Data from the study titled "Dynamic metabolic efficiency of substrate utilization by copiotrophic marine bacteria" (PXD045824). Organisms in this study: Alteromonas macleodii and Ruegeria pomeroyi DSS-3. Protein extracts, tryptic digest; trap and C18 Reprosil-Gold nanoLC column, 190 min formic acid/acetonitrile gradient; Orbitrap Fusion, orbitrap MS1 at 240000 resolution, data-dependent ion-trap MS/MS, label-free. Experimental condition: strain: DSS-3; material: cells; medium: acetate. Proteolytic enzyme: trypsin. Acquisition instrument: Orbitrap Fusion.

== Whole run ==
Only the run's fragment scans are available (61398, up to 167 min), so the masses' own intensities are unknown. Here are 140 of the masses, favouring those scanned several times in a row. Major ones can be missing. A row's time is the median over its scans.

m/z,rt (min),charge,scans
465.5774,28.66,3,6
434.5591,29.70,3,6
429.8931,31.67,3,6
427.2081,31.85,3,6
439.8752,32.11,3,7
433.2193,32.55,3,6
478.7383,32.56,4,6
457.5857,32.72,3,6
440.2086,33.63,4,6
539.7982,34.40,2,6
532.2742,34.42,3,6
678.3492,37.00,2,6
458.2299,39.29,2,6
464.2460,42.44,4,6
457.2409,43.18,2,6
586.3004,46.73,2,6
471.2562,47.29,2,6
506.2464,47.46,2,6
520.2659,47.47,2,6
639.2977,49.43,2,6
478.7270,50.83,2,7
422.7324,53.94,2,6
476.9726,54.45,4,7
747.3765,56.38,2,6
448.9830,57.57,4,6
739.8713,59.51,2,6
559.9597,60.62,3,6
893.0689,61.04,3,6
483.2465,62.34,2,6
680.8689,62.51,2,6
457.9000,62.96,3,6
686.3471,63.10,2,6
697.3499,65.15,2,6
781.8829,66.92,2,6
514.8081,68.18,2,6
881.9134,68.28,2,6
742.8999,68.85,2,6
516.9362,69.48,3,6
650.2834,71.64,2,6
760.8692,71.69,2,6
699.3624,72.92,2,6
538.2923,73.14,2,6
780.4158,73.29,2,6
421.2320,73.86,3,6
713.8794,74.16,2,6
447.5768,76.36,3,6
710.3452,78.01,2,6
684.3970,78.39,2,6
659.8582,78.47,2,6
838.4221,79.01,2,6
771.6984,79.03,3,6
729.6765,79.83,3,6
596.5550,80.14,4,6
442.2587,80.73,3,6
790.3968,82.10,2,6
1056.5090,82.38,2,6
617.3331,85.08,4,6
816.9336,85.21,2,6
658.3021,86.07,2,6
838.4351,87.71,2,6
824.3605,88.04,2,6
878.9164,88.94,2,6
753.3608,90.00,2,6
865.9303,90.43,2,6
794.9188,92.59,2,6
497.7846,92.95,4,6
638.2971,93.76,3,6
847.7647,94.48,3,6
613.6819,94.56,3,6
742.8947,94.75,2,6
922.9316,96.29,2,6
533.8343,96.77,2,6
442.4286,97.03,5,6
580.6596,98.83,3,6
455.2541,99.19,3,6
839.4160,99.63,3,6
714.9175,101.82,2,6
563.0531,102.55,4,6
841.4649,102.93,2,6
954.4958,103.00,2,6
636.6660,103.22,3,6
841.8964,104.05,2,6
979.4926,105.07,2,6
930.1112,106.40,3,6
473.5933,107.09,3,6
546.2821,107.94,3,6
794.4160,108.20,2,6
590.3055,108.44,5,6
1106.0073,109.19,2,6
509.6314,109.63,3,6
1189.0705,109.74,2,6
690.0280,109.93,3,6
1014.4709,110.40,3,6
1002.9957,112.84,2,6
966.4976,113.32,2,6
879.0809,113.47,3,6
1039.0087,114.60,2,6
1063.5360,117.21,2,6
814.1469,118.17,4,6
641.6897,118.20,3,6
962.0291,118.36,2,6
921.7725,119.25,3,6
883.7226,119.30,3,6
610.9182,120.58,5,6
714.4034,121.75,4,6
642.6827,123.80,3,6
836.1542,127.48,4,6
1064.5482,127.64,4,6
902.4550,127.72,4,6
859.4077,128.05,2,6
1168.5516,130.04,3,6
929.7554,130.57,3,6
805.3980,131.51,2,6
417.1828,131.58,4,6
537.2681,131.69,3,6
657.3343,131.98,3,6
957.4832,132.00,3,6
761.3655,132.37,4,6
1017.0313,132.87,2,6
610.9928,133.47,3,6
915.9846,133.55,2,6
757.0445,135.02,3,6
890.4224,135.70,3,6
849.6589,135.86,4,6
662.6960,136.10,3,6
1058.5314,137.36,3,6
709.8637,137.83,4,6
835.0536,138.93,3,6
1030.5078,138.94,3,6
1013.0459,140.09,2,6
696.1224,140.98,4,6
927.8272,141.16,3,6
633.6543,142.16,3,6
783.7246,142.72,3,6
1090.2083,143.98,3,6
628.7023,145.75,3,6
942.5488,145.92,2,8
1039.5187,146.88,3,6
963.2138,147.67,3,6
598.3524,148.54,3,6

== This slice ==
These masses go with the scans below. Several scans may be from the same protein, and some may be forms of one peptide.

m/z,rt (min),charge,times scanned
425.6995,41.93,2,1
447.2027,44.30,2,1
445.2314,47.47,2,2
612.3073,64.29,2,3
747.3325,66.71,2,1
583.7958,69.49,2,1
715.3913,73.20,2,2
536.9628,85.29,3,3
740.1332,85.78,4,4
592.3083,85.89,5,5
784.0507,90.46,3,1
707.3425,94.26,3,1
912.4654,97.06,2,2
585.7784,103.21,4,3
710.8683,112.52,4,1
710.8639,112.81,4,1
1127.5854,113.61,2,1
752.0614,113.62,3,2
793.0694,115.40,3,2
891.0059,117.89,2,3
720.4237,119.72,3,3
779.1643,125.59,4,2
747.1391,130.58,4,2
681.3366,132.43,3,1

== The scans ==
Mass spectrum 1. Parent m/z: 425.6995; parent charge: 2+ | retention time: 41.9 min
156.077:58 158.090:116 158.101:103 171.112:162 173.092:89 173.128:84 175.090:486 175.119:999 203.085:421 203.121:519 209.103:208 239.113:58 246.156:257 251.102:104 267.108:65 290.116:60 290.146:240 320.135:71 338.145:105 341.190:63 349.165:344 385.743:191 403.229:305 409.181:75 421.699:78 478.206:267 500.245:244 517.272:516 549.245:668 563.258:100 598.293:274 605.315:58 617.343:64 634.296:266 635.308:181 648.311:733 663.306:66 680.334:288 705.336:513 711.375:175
Peptide call: AMGMGDLR
Assignment confidence: 55%
Next best: AMMGGDLR (25%)
Assigned peaks (first sequence): 175.119 -> y1 +R, 403.229 -> y3 +DL, 648.311 -> y6 +GMG, 203.085 -> b2 +AM, 158.090 -> y1-NH3, 175.090 -> a2

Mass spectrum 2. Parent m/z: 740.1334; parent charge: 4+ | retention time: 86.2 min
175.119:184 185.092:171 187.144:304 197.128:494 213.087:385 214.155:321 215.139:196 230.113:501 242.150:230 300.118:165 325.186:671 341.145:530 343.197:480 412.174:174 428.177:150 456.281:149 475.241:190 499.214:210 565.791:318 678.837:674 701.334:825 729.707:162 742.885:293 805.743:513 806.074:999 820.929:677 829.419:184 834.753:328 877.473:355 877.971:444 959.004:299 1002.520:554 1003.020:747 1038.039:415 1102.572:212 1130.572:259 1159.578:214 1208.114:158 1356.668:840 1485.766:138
Peptide call: LTQLSPDQASYIGVKPEGPFKPEHYR
Assignment confidence: 99%
Next best: none close
Assigned peaks: 175.119 -> y1 +R, 475.241 -> y3 +HY, 701.334 -> y5 +PE, 1130.572 -> y9, 565.791 -> y9²⁺, 1356.668 -> y11 +PE, 678.837 -> y11²⁺, 742.885 -> y12²⁺ +K, 820.929 -> y14²⁺ +GV, 877.473 -> y15²⁺ +I, 959.004 -> y16²⁺ +Y, 1002.520 -> y17²⁺ +S, 1038.039 -> y18²⁺ +A, 1159.578 -> y20²⁺ +DQ, 1208.114 -> y21²⁺ +P, 805.743 -> y21³⁺, 834.753 -> y22³⁺ +S, 215.139 -> b2 +LT, 343.197 -> b3 +Q, 456.281 -> b4 +L, 197.128 -> b2-H2O, 325.186 -> b3-H2O, 187.144 -> a2, 185.092 -> internal SP, 213.087 -> internal PD, 214.155 -> internal QL-CO, 230.113 -> internal TQ, 242.150 -> internal QL, 300.118 -> internal SPD, 341.145 -> internal PDQ, 428.177 -> internal SPDQ, 499.214 -> internal PDQAS, 806.074 -> y21³⁺ isotope, 877.971 -> y15²⁺ isotope, 1003.020 -> y17²⁺ isotope

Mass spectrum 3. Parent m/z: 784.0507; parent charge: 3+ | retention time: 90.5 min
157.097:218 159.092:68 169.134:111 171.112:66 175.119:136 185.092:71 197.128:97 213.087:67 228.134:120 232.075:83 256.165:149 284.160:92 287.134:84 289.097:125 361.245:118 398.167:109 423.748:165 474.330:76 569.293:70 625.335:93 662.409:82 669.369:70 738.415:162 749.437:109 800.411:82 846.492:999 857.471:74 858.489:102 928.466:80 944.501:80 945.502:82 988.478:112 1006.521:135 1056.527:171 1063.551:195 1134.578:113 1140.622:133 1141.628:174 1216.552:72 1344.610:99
Peptide call: GVVYLHMQGAC(cam)AGC(cam)PSSTLTLK
Assignment confidence: 99%
Next best: none close
Assigned peaks: 361.245 -> y3 +TLK, 474.330 -> y4 +L, 662.409 -> y6 +ST, 749.437 -> y7 +S, 846.492 -> y8 +P, 423.748 -> y8²⁺, 1006.521 -> y9 +C(cam), 1063.551 -> y10 +G, 1134.578 -> y11 +A, 157.097 -> b2 +GV, 256.165 -> b3 +V, 669.369 -> b6 +YLH, 800.411 -> b7 +M, 928.466 -> b8 +Q, 1056.527 -> b10 +GA, 1216.552 -> b11 +C(cam), 1344.610 -> b13 +AG, 185.092 -> internal PS, 232.075 -> internal AC(cam), 289.097 -> internal GAC(cam)
Likely co-fragmented peptide: ISHSSLLPDGQAPVSPSAIAAEAK [z=3] - 738.415 -> b7, 857.471 -> y9, 944.501 -> y10, 1140.622 -> y12

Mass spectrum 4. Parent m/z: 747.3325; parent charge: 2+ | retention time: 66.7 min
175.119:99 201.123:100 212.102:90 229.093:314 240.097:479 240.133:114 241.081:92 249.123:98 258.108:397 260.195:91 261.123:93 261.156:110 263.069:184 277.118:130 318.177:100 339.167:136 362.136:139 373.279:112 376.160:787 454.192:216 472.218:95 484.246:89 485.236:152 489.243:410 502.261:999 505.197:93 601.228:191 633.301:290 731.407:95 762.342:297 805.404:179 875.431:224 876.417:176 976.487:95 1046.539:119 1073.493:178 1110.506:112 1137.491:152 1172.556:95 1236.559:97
Peptide call: EQVDM(ox)IEMPSGNK
Assignment confidence: 99%
Next best: none close
Assigned peaks: 261.156 -> y2 +NK, 318.177 -> y3 +G, 502.261 -> y5 +PS, 633.301 -> y6 +M, 762.342 -> y7 +E, 875.431 -> y8 +I, 1137.491 -> y10 +DM(ox), 1236.559 -> y11 +V, 258.108 -> b2 +EQ, 484.246 -> y5-H2O, 485.236 -> y5-NH3, 1073.493 -> y10-CH4SO, 1172.556 -> y11-CH4SO, 240.097 -> b2-H2O, 241.081 -> b2-NH3, 339.167 -> b3-H2O, 454.192 -> b4-H2O, 601.228 -> b5-H2O, 263.069 -> internal DM(ox), 362.136 -> internal VDM(ox), 505.197 -> internal DM(ox)IE

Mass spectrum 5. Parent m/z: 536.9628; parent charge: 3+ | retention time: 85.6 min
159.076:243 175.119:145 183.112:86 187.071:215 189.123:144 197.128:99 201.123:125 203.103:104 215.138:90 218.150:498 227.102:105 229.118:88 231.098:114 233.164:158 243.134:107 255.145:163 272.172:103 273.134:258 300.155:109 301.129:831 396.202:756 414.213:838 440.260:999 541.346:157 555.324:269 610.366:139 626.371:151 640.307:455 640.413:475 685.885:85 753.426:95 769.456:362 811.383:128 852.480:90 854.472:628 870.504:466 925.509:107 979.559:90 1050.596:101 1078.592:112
Peptide call: HYIPEVTEVRPVAV
Assignment confidence: 99%
Next best: none close
Assigned peaks: 189.123 -> y2 +AV, 541.346 -> y5 +RPV, 640.413 -> y6 +V, 769.456 -> y7 +E, 870.504 -> y8 +T, 301.129 -> b2 +HY, 414.213 -> b3 +I, 640.307 -> b5 +PE, 396.202 -> b3-H2O, 273.134 -> a2, 183.112 -> internal VT-H2O, 197.128 -> internal PV, 201.123 -> internal VT, 203.103 -> internal TE-CO, 227.102 -> internal PE, 229.118 -> internal EV, 231.098 -> internal TE

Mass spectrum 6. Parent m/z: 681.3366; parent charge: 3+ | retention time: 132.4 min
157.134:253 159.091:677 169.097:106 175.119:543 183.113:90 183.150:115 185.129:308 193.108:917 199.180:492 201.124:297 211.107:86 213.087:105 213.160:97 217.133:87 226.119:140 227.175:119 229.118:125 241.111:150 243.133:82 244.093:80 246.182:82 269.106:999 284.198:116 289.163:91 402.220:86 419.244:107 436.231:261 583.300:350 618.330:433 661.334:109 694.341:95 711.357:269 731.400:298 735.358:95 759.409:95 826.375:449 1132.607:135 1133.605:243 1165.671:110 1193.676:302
Peptide call: not identified

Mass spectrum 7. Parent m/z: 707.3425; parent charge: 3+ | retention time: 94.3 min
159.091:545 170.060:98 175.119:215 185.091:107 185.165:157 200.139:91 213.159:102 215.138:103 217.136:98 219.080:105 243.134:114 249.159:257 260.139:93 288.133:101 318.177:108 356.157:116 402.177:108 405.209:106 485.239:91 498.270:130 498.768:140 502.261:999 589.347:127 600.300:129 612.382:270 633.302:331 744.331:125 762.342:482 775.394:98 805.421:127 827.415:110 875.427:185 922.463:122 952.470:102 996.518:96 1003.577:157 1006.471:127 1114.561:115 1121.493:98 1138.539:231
Relative to scan 4, the neutral mass is about 626.36 Da heavier. Shared peaks include that scan's y3, y5, y6, y7 and y8.
Peptide call: WTNIKEQVDMIEMPSGNK
Assignment confidence: 99%
Next best: none close
Assigned peaks: 318.177 -> y3 +GNK, 405.209 -> y4 +S, 502.261 -> y5 +P, 633.302 -> y6 +M, 762.342 -> y7 +E, 875.427 -> y8 +I, 1006.471 -> y9 +M, 1121.493 -> y10 +D, 288.133 -> b2 +WT, 402.177 -> b3 +N, 1114.561 -> b9, 485.239 -> y5-NH3, 744.331 -> y7-H2O, 260.139 -> a2, 185.091 -> internal PS, 215.138 -> internal IE-CO, 243.134 -> internal IE, 356.157 -> internal PSGN, 159.091 -> imm. W

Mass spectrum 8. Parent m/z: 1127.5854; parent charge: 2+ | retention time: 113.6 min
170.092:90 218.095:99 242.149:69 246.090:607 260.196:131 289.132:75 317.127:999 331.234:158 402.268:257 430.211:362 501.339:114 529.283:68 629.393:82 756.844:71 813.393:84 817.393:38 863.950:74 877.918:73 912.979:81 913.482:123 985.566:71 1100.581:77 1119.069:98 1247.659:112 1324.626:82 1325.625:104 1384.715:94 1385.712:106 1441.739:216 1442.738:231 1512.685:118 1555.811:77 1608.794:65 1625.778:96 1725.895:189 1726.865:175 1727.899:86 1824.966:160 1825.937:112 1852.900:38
Peptide call: NMAIVGNIGHFDNEIQVAALK
Assignment confidence: 99%
Next best: none close
Assigned peaks: 260.196 -> y2 +LK, 331.234 -> y3 +A, 402.268 -> y4 +A, 501.339 -> y5 +V, 629.393 -> y6 +Q, 985.566 -> y9 +NEI, 1100.581 -> y10 +D, 1247.659 -> y11 +F, 1384.715 -> y12 +H, 1441.739 -> y13 +G, 1725.895 -> y16 +GNI, 1824.966 -> y17 +V, 912.979 -> y17²⁺, 246.090 -> b2 +NM, 317.127 -> b3 +A, 430.211 -> b4 +I, 529.283 -> b5 +V, 1512.685 -> b14, 756.844 -> b14²⁺, 1625.778 -> b15 +I, 813.393 -> b15²⁺, 1852.900 -> b17 +QV, 218.095 -> a2, 289.132 -> a3, 1119.069 -> p-NH3²⁺, 242.149 -> internal IQ, 913.482 -> y17²⁺ isotope, 1385.712 -> y12 isotope, 1442.738 -> y13 isotope

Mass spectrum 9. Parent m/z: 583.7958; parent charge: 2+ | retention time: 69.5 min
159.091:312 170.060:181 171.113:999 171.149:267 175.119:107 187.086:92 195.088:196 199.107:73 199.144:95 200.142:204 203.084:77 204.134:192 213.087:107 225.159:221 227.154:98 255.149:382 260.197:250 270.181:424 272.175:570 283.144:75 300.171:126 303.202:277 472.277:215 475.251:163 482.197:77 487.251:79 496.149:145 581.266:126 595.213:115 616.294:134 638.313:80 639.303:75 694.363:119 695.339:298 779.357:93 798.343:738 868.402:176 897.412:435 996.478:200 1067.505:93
Peptide call: VAVVCGYGDVGK
Assignment confidence: 99%
Next best: none close
Assigned peaks: 204.134 -> y2 +GK, 303.202 -> y3 +V, 475.251 -> y5 +GD, 638.313 -> y6 +Y, 695.339 -> y7 +G, 798.343 -> y8 +C, 897.412 -> y9 +V, 996.478 -> y10 +V, 171.113 -> b2 +VA, 270.181 -> b3 +V, 171.149 -> internal VV-CO, 199.144 -> internal VV, 203.084 -> internal VC

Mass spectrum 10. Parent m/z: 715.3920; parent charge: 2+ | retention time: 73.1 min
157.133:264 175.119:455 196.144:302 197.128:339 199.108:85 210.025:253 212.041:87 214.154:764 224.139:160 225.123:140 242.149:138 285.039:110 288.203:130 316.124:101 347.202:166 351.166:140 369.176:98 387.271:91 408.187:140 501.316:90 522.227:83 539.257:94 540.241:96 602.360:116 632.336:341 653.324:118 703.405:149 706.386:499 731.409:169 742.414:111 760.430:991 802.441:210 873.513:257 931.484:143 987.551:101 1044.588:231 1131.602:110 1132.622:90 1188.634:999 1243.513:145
Peptide call: QIGSGNIGTTNVLR
Assignment confidence: 99%
Next best: none close
Assigned peaks: 175.119 -> y1 +R, 288.203 -> y2 +L, 387.271 -> y3 +V, 501.316 -> y4 +N, 602.360 -> y5 +T, 703.405 -> y6 +T, 760.430 -> y7 +G, 873.513 -> y8 +I, 987.551 -> y9 +N, 1044.588 -> y10 +G, 1131.602 -> y11 +S, 1188.634 -> y12 +G, 242.149 -> b2 +QI, 742.414 -> y7-H2O, 224.139 -> b2-H2O, 225.123 -> b2-NH3, 369.176 -> b4-NH3, 539.257 -> b6-H2O, 540.241 -> b6-NH3, 653.324 -> b7-NH3, 214.154 -> a2, 706.386 -> p-H2O²⁺, 316.124 -> internal GSGN

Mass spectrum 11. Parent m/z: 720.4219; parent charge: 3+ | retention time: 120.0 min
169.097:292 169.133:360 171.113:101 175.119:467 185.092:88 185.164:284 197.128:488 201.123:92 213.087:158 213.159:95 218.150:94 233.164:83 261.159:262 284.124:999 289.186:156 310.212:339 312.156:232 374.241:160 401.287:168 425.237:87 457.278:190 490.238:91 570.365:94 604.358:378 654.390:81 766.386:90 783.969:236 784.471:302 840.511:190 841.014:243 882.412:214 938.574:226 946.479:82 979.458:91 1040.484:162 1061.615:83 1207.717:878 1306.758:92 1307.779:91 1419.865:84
Peptide call: not identified

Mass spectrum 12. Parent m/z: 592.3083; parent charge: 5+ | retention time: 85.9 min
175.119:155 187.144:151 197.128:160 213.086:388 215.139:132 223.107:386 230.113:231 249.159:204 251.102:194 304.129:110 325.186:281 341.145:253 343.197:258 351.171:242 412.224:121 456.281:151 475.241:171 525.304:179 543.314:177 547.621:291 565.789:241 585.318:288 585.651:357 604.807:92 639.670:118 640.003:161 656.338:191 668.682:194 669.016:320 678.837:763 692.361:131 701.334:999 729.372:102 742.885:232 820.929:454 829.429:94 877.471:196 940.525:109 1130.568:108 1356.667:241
The same neutral mass as scan 2, at another charge and at about the same time. Recurring here: that scan's y5, y9, y9²⁺, y11, y11²⁺, y12²⁺, y14²⁺ and y15²⁺.
Peptide call: LTQLSPDQASYIGVKPEGPFKPEHYR
Assignment confidence: 99%
Next best: none close
Assigned peaks: 175.119 -> y1 +R, 475.241 -> y3 +HY, 701.334 -> y5 +PE, 351.171 -> y5²⁺, 829.429 -> y6 +K, 1130.568 -> y9 +GPF, 565.789 -> y9²⁺, 1356.667 -> y11 +PE, 678.837 -> y11²⁺, 742.885 -> y12²⁺ +K, 820.929 -> y14²⁺ +GV, 547.621 -> y14³⁺, 877.471 -> y15²⁺ +I, 585.318 -> y15³⁺, 639.670 -> y16³⁺ +Y, 668.682 -> y17³⁺ +S, 692.361 -> y18³⁺ +A, 215.139 -> b2 +LT, 343.197 -> b3 +Q, 456.281 -> b4 +L, 543.314 -> b5 +S, 197.128 -> b2-H2O, 325.186 -> b3-H2O, 525.304 -> b5-H2O, 187.144 -> a2, 213.086 -> internal PD, 223.107 -> internal SY-CO, 230.113 -> internal TQ, 251.102 -> internal SY, 341.145 -> internal PDQ, 656.338 -> internal PEGPFK, 585.651 -> y15³⁺ isotope, 640.003 -> y16³⁺ isotope, 669.016 -> y17³⁺ isotope

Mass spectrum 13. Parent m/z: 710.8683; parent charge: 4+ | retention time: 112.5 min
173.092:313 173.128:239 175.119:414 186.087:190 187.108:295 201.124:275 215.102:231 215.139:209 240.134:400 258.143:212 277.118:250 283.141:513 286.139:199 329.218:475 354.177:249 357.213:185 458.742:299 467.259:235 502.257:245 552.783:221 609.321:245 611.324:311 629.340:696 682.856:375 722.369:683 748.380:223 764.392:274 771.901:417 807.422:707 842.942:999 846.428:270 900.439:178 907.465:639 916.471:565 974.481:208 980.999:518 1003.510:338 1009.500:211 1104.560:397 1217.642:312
Peptide call: LSGVPGQALAFSGQYFLTSPAHGHLER
Assignment confidence: 99%
Next best: none close
Assigned peaks: 175.119 -> y1 +R, 611.324 -> y5, 748.380 -> y6 +H, 916.471 -> y8 +PA, 458.742 -> y8²⁺, 1003.510 -> y9 +S, 502.257 -> y9²⁺, 1104.560 -> y10 +T, 552.783 -> y10²⁺, 1217.642 -> y11 +L, 609.321 -> y11²⁺, 682.856 -> y12²⁺ +F, 764.392 -> y13²⁺ +Y, 900.439 -> y16²⁺ +SGQ, 1009.500 -> y18²⁺ +AF, 201.124 -> b2 +LS, 258.143 -> b3 +G, 357.213 -> b4 +V, 846.428 -> b25³⁺, 240.134 -> b3-H2O, 173.128 -> a2, 329.218 -> a4, 186.087 -> internal GQ, 215.139 -> internal LT, 283.141 -> internal PGQ, 286.139 -> internal TSP, 354.177 -> internal PGQA, 467.259 -> internal PGQAL

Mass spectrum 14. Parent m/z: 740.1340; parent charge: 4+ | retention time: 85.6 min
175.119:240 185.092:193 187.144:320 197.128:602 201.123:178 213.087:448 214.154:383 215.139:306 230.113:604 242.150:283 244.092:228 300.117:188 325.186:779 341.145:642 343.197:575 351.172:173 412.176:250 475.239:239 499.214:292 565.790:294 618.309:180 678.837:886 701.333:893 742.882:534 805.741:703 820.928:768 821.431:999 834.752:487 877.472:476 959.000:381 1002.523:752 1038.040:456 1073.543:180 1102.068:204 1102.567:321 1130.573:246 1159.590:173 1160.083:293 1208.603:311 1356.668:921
Same neutral mass as scan 12, at another charge and at about the same time. Shared peaks include scan 12's y5²⁺, y9, y9²⁺, y11, y11²⁺, y12²⁺, y14²⁺ and y15²⁺.
Peptide call: LTQLSPDQASYIGVKPEGPFKPEHYR
Assignment confidence: 99%
Next best: none close
Assigned peaks: 175.119 -> y1 +R, 475.239 -> y3 +HY, 701.333 -> y5 +PE, 351.172 -> y5²⁺, 1073.543 -> y8 +PFK, 1130.573 -> y9 +G, 565.790 -> y9²⁺, 1356.668 -> y11 +PE, 678.837 -> y11²⁺, 742.882 -> y12²⁺ +K, 820.928 -> y14²⁺ +GV, 877.472 -> y15²⁺ +I, 959.000 -> y16²⁺ +Y, 1002.523 -> y17²⁺ +S, 1038.040 -> y18²⁺ +A, 1102.068 -> y19²⁺ +Q, 1159.590 -> y20²⁺ +D, 805.741 -> y21³⁺ +P, 834.752 -> y22³⁺ +S, 215.139 -> b2 +LT, 343.197 -> b3 +Q, 197.128 -> b2-H2O, 325.186 -> b3-H2O, 187.144 -> a2, 185.092 -> internal SP, 201.123 -> internal LS, 213.087 -> internal PD, 214.154 -> internal QL-CO, 230.113 -> internal TQ, 242.150 -> internal QL, 244.092 -> internal DQ, 300.117 -> internal SPD, 341.145 -> internal PDQ, 499.214 -> internal PDQAS, 821.431 -> y14²⁺ isotope, 1102.567 -> y19²⁺ isotope, 1160.083 -> y20²⁺ isotope

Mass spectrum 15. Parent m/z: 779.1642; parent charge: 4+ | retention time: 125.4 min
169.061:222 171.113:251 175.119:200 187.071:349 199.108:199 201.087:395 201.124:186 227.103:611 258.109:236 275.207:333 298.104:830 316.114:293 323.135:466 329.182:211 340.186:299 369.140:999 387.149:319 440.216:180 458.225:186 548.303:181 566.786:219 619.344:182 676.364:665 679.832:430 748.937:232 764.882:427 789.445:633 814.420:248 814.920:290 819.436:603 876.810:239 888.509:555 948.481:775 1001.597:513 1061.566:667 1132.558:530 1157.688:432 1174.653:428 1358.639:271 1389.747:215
Peptide call: EGEAVPEIIAHVQEDPEIGVLVLGAGTDKK
Assignment confidence: 90%
Next best: none close
Assigned peaks: 275.207 -> y2 +KK, 548.303 -> y5 +GTD, 619.344 -> y6 +A, 676.364 -> y7 +G, 789.445 -> y8 +L, 888.509 -> y9 +V, 1001.597 -> y10 +L, 1157.688 -> y12 +GV, 748.937 -> y15²⁺ +PEI, 876.810 -> y25³⁺, 187.071 -> b2 +EG, 316.114 -> b3 +E, 387.149 -> b4 +A, 169.061 -> b2-H2O, 298.104 -> b3-H2O, 369.140 -> b4-H2O, 171.113 -> internal AV, 199.108 -> internal PE-CO, 201.087 -> internal EA, 227.103 -> internal PE, 258.109 -> internal QE, 340.186 -> internal PEI

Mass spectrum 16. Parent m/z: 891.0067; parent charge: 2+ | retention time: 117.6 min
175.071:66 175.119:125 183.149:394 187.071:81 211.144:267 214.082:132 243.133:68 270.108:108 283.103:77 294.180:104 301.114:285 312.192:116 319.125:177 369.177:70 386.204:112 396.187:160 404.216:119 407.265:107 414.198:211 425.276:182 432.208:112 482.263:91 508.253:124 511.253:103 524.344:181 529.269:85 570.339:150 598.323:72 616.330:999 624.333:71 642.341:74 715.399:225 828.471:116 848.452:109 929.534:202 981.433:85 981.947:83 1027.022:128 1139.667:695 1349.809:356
Peptide call: SSGSLPIPITIVPGDLSK
Assignment confidence: 99%
Next best: none close
Assigned peaks: 616.330 -> y6, 715.399 -> y7 +V, 828.471 -> y8 +I, 929.534 -> y9 +T, 1139.667 -> y11 +PI, 570.339 -> y11²⁺, 1349.809 -> y13 +PI, 175.071 -> b2 +SS, 319.125 -> b4 +GS, 432.208 -> b5 +L, 529.269 -> b6 +P, 642.341 -> b7 +I, 598.323 -> y6-H2O, 214.082 -> b3-H2O, 301.114 -> b4-H2O, 414.198 -> b5-H2O, 511.253 -> b6-H2O, 624.333 -> b7-H2O, 404.216 -> a5, 183.149 -> internal LP-CO, 211.144 -> internal LP, 270.108 -> internal PGD, 294.180 -> internal PIT-H2O, 312.192 -> internal PIT, 369.177 -> internal VPGD, 425.276 -> internal IPIT, 524.344 -> internal PITIV

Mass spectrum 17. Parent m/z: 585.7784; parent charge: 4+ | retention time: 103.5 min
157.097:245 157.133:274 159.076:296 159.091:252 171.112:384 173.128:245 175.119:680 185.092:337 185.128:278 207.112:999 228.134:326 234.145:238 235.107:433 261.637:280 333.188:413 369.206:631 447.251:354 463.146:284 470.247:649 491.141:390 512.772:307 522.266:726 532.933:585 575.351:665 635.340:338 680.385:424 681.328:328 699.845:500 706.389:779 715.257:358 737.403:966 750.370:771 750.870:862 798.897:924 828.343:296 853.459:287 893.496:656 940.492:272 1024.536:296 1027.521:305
Peptide call: no peptide assigned

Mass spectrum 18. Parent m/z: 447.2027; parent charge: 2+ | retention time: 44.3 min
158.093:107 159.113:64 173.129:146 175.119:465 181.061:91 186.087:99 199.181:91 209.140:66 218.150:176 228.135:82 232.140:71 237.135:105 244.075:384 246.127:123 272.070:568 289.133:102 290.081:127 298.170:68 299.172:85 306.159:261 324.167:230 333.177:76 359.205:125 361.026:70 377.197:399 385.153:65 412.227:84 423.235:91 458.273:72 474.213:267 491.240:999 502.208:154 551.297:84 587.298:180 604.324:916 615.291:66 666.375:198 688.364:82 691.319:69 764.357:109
Peptide call: EC(cam)LNAMR
Assignment confidence: 99%
Next best: none close
Assigned peaks: 175.119 -> y1 +R, 306.159 -> y2 +M, 377.197 -> y3 +A, 491.240 -> y4 +N, 604.324 -> y5 +L, 764.357 -> y6 +C(cam), 290.081 -> b2 +EC(cam), 158.093 -> y1-NH3, 289.133 -> y2-NH3, 474.213 -> y4-NH3, 587.298 -> y5-NH3, 272.070 -> b2-H2O, 385.153 -> b3-H2O, 186.087 -> internal NA, 228.135 -> internal LN, 299.172 -> internal LNA
Likely co-fragmented peptide: SVHVQPGGQIDAK [z=3] - 218.150 -> y2, 324.167 -> b3, 333.177 -> y3, 423.235 -> b4, 551.297 -> b5, 688.364 -> y7

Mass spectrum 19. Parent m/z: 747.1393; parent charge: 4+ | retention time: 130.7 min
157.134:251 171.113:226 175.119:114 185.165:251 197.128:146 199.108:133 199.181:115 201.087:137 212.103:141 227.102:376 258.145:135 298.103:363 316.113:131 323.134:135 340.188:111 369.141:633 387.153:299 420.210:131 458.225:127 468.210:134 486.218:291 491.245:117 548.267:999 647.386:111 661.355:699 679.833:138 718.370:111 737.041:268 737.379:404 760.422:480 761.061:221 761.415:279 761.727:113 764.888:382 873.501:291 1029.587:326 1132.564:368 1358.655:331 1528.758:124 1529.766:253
Against scan 15, the neutral mass is about 128.10 Da lighter. The peaks in common include scan 15's b3 and b4. Moved by the same mass: that scan's y5 to 420.210 (y4 here), y6 to 491.245 (y5 here), y7 to 548.267 (y6 here), y8 to 661.355 (y7 here), y9 to 760.422 (y8 here).
Peptide call: EGEAVPEIIAHVQEDPEIGVLVLGAGTDK
Assignment confidence: 90%
Next best: none close
Assigned peaks: 420.210 -> y4, 491.245 -> y5 +A, 548.267 -> y6 +G, 661.355 -> y7 +L, 760.422 -> y8 +V, 873.501 -> y9 +L, 1029.587 -> y11 +GV, 316.113 -> b3 +EGE, 387.153 -> b4 +A, 486.218 -> b5 +V, 298.103 -> b3-H2O, 369.141 -> b4-H2O, 468.210 -> b5-H2O, 458.225 -> a5, 171.113 -> internal AV, 197.128 -> internal VP, 199.108 -> internal PE-CO, 201.087 -> internal EA, 227.102 -> internal PE, 340.188 -> internal PEI

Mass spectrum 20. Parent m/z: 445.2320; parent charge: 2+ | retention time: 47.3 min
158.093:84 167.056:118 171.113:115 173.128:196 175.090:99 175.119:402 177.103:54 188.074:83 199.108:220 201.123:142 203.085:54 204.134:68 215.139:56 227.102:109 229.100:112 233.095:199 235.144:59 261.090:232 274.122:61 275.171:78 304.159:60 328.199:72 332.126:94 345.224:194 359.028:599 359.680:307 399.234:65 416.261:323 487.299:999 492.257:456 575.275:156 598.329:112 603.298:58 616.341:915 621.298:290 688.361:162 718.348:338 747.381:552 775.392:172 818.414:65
Peptide call: AAMEAAGIR
Assignment confidence: 99%
Next best: none close
Assigned peaks: 175.119 -> y1 +R, 345.224 -> y3 +GI, 416.261 -> y4 +A, 487.299 -> y5 +A, 616.341 -> y6 +E, 747.381 -> y7 +M, 818.414 -> y8 +A, 274.122 -> b3 +AAM, 158.093 -> y1-NH3, 328.199 -> y3-NH3, 399.234 -> y4-NH3, 598.329 -> y6-H2O, 171.113 -> internal GI, 175.090 -> internal AM-CO, 203.085 -> internal AM, 233.095 -> internal ME-CO, 261.090 -> internal ME, 332.126 -> internal AME
Likely co-fragmented peptide: LSLEGNAGK [z=2] - 201.123 -> b2, 204.134 -> y2, 275.171 -> y3, 575.275 -> y6, 688.361 -> y7, 775.392 -> y8

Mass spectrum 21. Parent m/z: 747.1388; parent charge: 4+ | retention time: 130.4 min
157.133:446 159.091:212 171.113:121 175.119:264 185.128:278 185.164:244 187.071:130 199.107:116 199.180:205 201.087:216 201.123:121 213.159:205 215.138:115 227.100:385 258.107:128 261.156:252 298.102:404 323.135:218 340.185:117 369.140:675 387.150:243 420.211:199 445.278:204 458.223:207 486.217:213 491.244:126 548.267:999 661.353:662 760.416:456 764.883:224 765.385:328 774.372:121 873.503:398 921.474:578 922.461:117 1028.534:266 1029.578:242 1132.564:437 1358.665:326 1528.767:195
The same precursor as scan 19 and at about the same time. The peaks in common include scan 19's b5, y4, y5, y6, y7, y8, y9 and y11.
Peptide call: EGEAVPEIIAHVQEDPEIGVLVLGAGTDK
Assignment confidence: 90%
Next best: none close
Assigned peaks: 420.211 -> y4, 491.244 -> y5 +A, 548.267 -> y6 +G, 661.353 -> y7 +L, 760.416 -> y8 +V, 873.503 -> y9 +L, 1029.578 -> y11 +GV, 187.071 -> b2 +EG, 387.150 -> b4 +EA, 486.217 -> b5 +V, 298.102 -> b3-H2O, 369.140 -> b4-H2O, 458.223 -> a5, 157.133 -> internal IA-CO, 171.113 -> internal AV, 185.128 -> internal IA, 185.164 -> internal VL-CO, 199.107 -> internal PE-CO, 201.087 -> internal EA, 213.159 -> internal VL, 227.100 -> internal PE, 258.107 -> internal QE, 340.185 -> internal PEI

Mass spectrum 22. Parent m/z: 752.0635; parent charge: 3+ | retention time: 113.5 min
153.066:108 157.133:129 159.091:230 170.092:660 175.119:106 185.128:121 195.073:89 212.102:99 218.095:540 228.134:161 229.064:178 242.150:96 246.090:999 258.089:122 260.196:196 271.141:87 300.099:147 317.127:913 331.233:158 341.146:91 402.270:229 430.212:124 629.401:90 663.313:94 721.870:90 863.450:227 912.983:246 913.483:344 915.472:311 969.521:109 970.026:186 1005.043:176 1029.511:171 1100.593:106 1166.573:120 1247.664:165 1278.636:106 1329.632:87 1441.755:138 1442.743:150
Same neutral mass as scan 8, at another charge and at about the same time. Recurring here: that scan's b4, y2, y3, y4, y6, y10, y11 and y17²⁺.
Peptide call: NMAIVGNIGHFDNEIQVAALK
Assignment confidence: 90%
Next best: none close
Assigned peaks: 260.196 -> y2 +LK, 331.233 -> y3 +A, 402.270 -> y4 +A, 629.401 -> y6 +QV, 1100.593 -> y10, 1247.664 -> y11 +F, 863.450 -> y16²⁺, 912.983 -> y17²⁺ +V, 969.521 -> y18²⁺ +I, 1005.043 -> y19²⁺ +A, 246.090 -> b2 +NM, 317.127 -> b3 +A, 430.212 -> b4 +I, 229.064 -> b2-NH3, 300.099 -> b3-NH3, 218.095 -> a2, 157.133 -> internal AI-CO, 185.128 -> internal AI, 228.134 -> internal NI, 242.150 -> internal IQ, 271.141 -> internal VGN, 913.483 -> y17²⁺ isotope, 970.026 -> y18²⁺ isotope
Likely co-fragmented peptide: NPEAGTELLYHNPSYVFFR [z=3] - 175.119 -> y1, 212.102 -> b2, 341.146 -> b3, 915.472 -> y7, 1029.511 -> y8, 1166.573 -> y9, 1329.632 -> y10

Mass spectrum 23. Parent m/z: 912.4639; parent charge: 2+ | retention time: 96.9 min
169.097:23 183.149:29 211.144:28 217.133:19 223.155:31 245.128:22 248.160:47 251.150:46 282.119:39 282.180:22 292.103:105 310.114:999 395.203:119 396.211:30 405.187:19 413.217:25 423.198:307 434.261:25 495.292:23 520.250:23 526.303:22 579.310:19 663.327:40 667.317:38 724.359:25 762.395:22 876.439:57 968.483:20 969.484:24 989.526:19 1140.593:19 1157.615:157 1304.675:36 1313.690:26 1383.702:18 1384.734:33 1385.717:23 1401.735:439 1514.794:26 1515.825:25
Peptide call: DGHLPFPAINVNDSVTK
Assignment confidence: 99%
Next best: none close
Assigned peaks: 248.160 -> y2 +TK, 434.261 -> y4 +SV, 663.327 -> y6 +ND, 762.395 -> y7 +V, 876.439 -> y8 +N, 989.526 -> y9 +I, 1157.615 -> y11 +PA, 579.310 -> y11²⁺, 1304.675 -> y12 +F, 1401.735 -> y13 +P, 310.114 -> b3 +DGH, 423.198 -> b4 +L, 520.250 -> b5 +P, 667.317 -> b6 +F, 1140.593 -> y11-NH3, 292.103 -> b3-H2O, 405.187 -> b4-H2O, 282.119 -> a3, 395.203 -> a4, 169.097 -> internal PA, 183.149 -> internal LP-CO, 211.144 -> internal LP, 217.133 -> internal PF-CO, 223.155 -> internal HL-CO, 245.128 -> internal PF, 251.150 -> internal HL, 282.180 -> internal PAI, 413.217 -> internal PFPA, 495.292 -> internal PAINV, 526.303 -> internal PFPAI

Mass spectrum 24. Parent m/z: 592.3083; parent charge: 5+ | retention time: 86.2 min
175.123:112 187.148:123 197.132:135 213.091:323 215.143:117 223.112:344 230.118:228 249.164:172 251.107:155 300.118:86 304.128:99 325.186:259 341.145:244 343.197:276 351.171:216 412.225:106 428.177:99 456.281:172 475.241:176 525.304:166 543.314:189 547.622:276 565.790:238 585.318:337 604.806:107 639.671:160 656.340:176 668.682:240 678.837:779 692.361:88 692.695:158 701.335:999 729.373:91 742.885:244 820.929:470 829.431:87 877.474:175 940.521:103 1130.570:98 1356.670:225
Same precursor as scan 12 and at about the same time. Shared peaks include scan 12's y12²⁺, y14²⁺, y14³⁺, y15²⁺, y15³⁺, y16³⁺, y17³⁺ and y18³⁺.
Peptide call: LTQLSPDQASYIGVKPEGPFKPEHYR
Assignment confidence: 99%
Next best: none close
Assigned peaks: 475.241 -> y3 +HYR, 701.335 -> y5 +PE, 351.171 -> y5²⁺, 829.431 -> y6 +K, 1130.570 -> y9 +GPF, 565.790 -> y9²⁺, 1356.670 -> y11 +PE, 678.837 -> y11²⁺, 742.885 -> y12²⁺ +K, 820.929 -> y14²⁺ +GV, 547.622 -> y14³⁺, 877.474 -> y15²⁺ +I, 585.318 -> y15³⁺, 639.671 -> y16³⁺ +Y, 668.682 -> y17³⁺ +S, 692.361 -> y18³⁺ +A, 343.197 -> b3 +LTQ, 456.281 -> b4 +L, 543.314 -> b5 +S, 325.186 -> b3-H2O, 525.304 -> b5-H2O, 300.118 -> internal SPD, 341.145 -> internal PDQ, 428.177 -> internal SPDQ, 656.340 -> internal PEGPFK, 692.695 -> y18³⁺ isotope

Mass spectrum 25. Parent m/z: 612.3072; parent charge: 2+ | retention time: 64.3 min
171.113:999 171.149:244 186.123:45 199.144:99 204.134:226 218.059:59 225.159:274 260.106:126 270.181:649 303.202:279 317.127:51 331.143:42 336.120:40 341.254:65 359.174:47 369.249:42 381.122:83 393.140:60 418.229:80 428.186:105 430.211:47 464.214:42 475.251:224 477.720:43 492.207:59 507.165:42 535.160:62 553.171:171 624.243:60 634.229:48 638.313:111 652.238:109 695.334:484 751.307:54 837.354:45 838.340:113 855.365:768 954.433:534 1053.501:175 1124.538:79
Against scan 9, this peptide measures about 57.02 Da heavier. Recurring here: that scan's b2, b3, y2, y3, y5, y6 and y7. Moved by the same mass: that scan's y8 to 855.365, y9 to 954.433, y10 to 1053.501.
Peptide call: VAVVC(cam)GYGDVGK
Assignment confidence: 99%
Next best: none close
Assigned peaks: 204.134 -> y2 +GK, 303.202 -> y3 +V, 418.229 -> y4 +D, 475.251 -> y5 +G, 638.313 -> y6 +Y, 695.334 -> y7 +G, 855.365 -> y8 +C(cam), 428.186 -> y8²⁺, 954.433 -> y9 +V, 477.720 -> y9²⁺, 1053.501 -> y10 +V, 1124.538 -> y11 +A, 171.113 -> b2 +VA, 270.181 -> b3 +V, 369.249 -> b4 +V, 186.123 -> y2-H2O, 837.354 -> y8-H2O, 838.340 -> y8-NH3, 341.254 -> a4, 171.149 -> internal VV-CO, 199.144 -> internal VV, 218.059 -> internal C(cam)G, 260.106 -> internal VC(cam), 317.127 -> internal VC(cam)G, 336.120 -> internal YGD, 359.174 -> internal VVC(cam), 381.122 -> internal C(cam)GY, 393.140 -> internal GYGD, 430.211 -> internal AVVC(cam)

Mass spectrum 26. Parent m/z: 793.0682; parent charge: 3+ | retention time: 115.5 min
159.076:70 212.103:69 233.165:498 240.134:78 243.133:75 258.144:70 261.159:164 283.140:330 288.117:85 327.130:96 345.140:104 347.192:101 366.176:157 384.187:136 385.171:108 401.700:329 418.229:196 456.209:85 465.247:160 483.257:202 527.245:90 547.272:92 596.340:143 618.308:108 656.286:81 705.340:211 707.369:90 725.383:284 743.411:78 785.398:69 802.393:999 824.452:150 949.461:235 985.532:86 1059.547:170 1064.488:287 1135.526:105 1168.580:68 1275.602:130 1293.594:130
Peptide call: FLPGQTVLEVGTADFPSAEAAEK
Assignment confidence: 99%
Next best: none close
Assigned peaks: 347.192 -> y3 +AEK, 418.229 -> y4 +A, 547.272 -> y5 +E, 618.308 -> y6 +A, 705.340 -> y7 +S, 802.393 -> y8 +P, 401.700 -> y8²⁺, 949.461 -> y9 +F, 1064.488 -> y10 +D, 1135.526 -> y11 +A, 1293.594 -> y13 +GT, 261.159 -> b2 +FL, 743.411 -> b7, 985.532 -> b9 +LE, 258.144 -> y2-H2O, 233.165 -> a2, 159.076 -> internal GT, 243.133 -> internal LE, 283.140 -> internal PGQ, 288.117 -> internal TAD, 345.140 -> internal GTAD, 384.187 -> internal PGQT, 385.171 -> internal PSAE, 456.209 -> internal PSAEA, 483.257 -> internal PGQTV, 527.245 -> internal PSAEAA, 596.340 -> internal PGQTVL

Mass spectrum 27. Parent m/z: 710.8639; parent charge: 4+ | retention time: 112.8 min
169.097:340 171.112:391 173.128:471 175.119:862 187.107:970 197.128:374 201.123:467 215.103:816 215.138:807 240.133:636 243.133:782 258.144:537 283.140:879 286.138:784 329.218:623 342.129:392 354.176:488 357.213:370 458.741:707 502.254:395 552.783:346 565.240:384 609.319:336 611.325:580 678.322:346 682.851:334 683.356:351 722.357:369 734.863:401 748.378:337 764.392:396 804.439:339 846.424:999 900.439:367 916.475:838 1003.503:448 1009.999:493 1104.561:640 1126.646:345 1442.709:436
The same precursor as scan 13 and at about the same time. Recurring here: that scan's y9, y9²⁺, y10, y10²⁺, y11²⁺, y12²⁺, y13²⁺ and y16²⁺.
Peptide call: LSGVPGQALAFSGQYFLTSPAHGHLER
Assignment confidence: 99%
Next best: none close
Assigned peaks: 175.119 -> y1 +R, 611.325 -> y5, 748.378 -> y6 +H, 916.475 -> y8 +PA, 458.741 -> y8²⁺, 1003.503 -> y9 +S, 502.254 -> y9²⁺, 1104.561 -> y10 +T, 552.783 -> y10²⁺, 609.319 -> y11²⁺ +L, 682.851 -> y12²⁺ +F, 764.392 -> y13²⁺ +Y, 900.439 -> y16²⁺ +SGQ, 201.123 -> b2 +LS, 258.144 -> b3 +G, 357.213 -> b4 +V, 846.424 -> b25³⁺, 240.133 -> b3-H2O, 173.128 -> a2, 329.218 -> a4, 169.097 -> internal PA, 197.128 -> internal VP, 215.138 -> internal LT, 243.133 -> internal LE, 283.140 -> internal PGQ, 286.138 -> internal TSP, 354.176 -> internal PGQA, 683.356 -> y12²⁺ isotope

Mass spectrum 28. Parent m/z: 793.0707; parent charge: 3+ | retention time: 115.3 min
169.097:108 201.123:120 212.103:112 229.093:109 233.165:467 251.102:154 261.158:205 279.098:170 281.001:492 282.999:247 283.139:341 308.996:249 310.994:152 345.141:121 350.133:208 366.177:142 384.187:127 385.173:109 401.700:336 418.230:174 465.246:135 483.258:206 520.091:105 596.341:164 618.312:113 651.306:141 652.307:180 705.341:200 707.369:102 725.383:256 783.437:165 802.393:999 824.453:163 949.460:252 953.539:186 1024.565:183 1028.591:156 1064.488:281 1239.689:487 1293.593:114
Same precursor as scan 26 and at about the same time. Shared peaks include that scan's y4, y6, y7, y8, y8²⁺, y9, y10 and y13.
Peptide call: FLPGQTVLEVGTADFPSAEAAEK
Assignment confidence: 90%
Next best: none close
Assigned peaks: 418.230 -> y4, 618.312 -> y6 +AE, 705.341 -> y7 +S, 802.393 -> y8 +P, 401.700 -> y8²⁺, 949.460 -> y9 +F, 1064.488 -> y10 +D, 1293.593 -> y13 +GTA, 261.158 -> b2 +FL, 233.165 -> a2, 283.139 -> internal PGQ, 345.141 -> internal GTAD, 384.187 -> internal PGQT, 385.173 -> internal PSAE, 483.258 -> internal PGQTV, 596.341 -> internal PGQTVL

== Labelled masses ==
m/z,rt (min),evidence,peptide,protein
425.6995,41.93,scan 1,AMGMGDLR (uncertain),"plsY, if the peptide is right"
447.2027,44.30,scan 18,EC(cam)LNAMR,Universal stress family protein (Q5LXH7)
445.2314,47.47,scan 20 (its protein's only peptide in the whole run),AAMEAAGIR,Glyoxalase family protein (Q5LQM2) (rests on one peptide)
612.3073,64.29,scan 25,VAVVC(cam)GYGDVGK,ahcY
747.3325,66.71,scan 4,EQVDM(ox)IEMPSGNK,ahcY
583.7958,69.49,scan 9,VAVVCGYGDVGK,ahcY
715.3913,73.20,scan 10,QIGSGNIGTTNVLR,plsY
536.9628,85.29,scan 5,HYIPEVTEVRPVAV,NifU domain protein (Q5LXH0)
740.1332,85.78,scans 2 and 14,LTQLSPDQASYIGVKPEGPFKPEHYR,ahcY
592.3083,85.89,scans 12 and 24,LTQLSPDQASYIGVKPEGPFKPEHYR,ahcY
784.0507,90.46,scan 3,GVVYLHMQGAC(cam)AGC(cam)PSSTLTLK,NifU domain protein (Q5LXH0)
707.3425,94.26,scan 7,WTNIKEQVDMIEMPSGNK,ahcY
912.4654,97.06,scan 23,DGHLPFPAINVNDSVTK,ahcY
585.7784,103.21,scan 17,no label,-
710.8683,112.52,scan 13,LSGVPGQALAFSGQYFLTSPAHGHLER,"Lipoprotein, putative (Q5LU10)"
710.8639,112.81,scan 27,LSGVPGQALAFSGQYFLTSPAHGHLER,"Lipoprotein, putative (Q5LU10)"
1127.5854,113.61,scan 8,NMAIVGNIGHFDNEIQVAALK,ahcY
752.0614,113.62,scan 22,NMAIVGNIGHFDNEIQVAALK,ahcY
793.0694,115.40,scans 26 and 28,FLPGQTVLEVGTADFPSAEAAEK,NifU domain protein (Q5LXH0)
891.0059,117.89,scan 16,SSGSLPIPITIVPGDLSK,Universal stress family protein (Q5LXH7)
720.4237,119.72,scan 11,no label,-
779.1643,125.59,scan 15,EGEAVPEIIAHVQEDPEIGVLVLGAGTDKK,Universal stress family protein (Q5LXH7)
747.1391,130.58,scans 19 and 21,EGEAVPEIIAHVQEDPEIGVLVLGAGTDK,Universal stress family protein (Q5LXH7)
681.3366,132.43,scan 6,no label,-

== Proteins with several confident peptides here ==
- Scans 2, 4, 7, 8, 9, 12, 14, 22, 23, 24 and 25: 6 peptides of Adenosylhomocysteinase (ahcY, Q5LLR0). These scans cover residues 202-218, 247-258, 324-344, 348-365 and 436-461 of its 462 residues.
- Scans 3, 5, 26 and 28: 3 peptides of NifU domain protein (SPO0382, Q5LXH0). These scans cover residues 16-38, 144-165 and 174-187 of its 187 residues.
- Scans 15, 16, 18, 19 and 21: 4 peptides of Universal stress family protein (SPO0386, Q5LXH7). These scans cover residues 18-24, 91-120 and 132-149 of its 156 residues.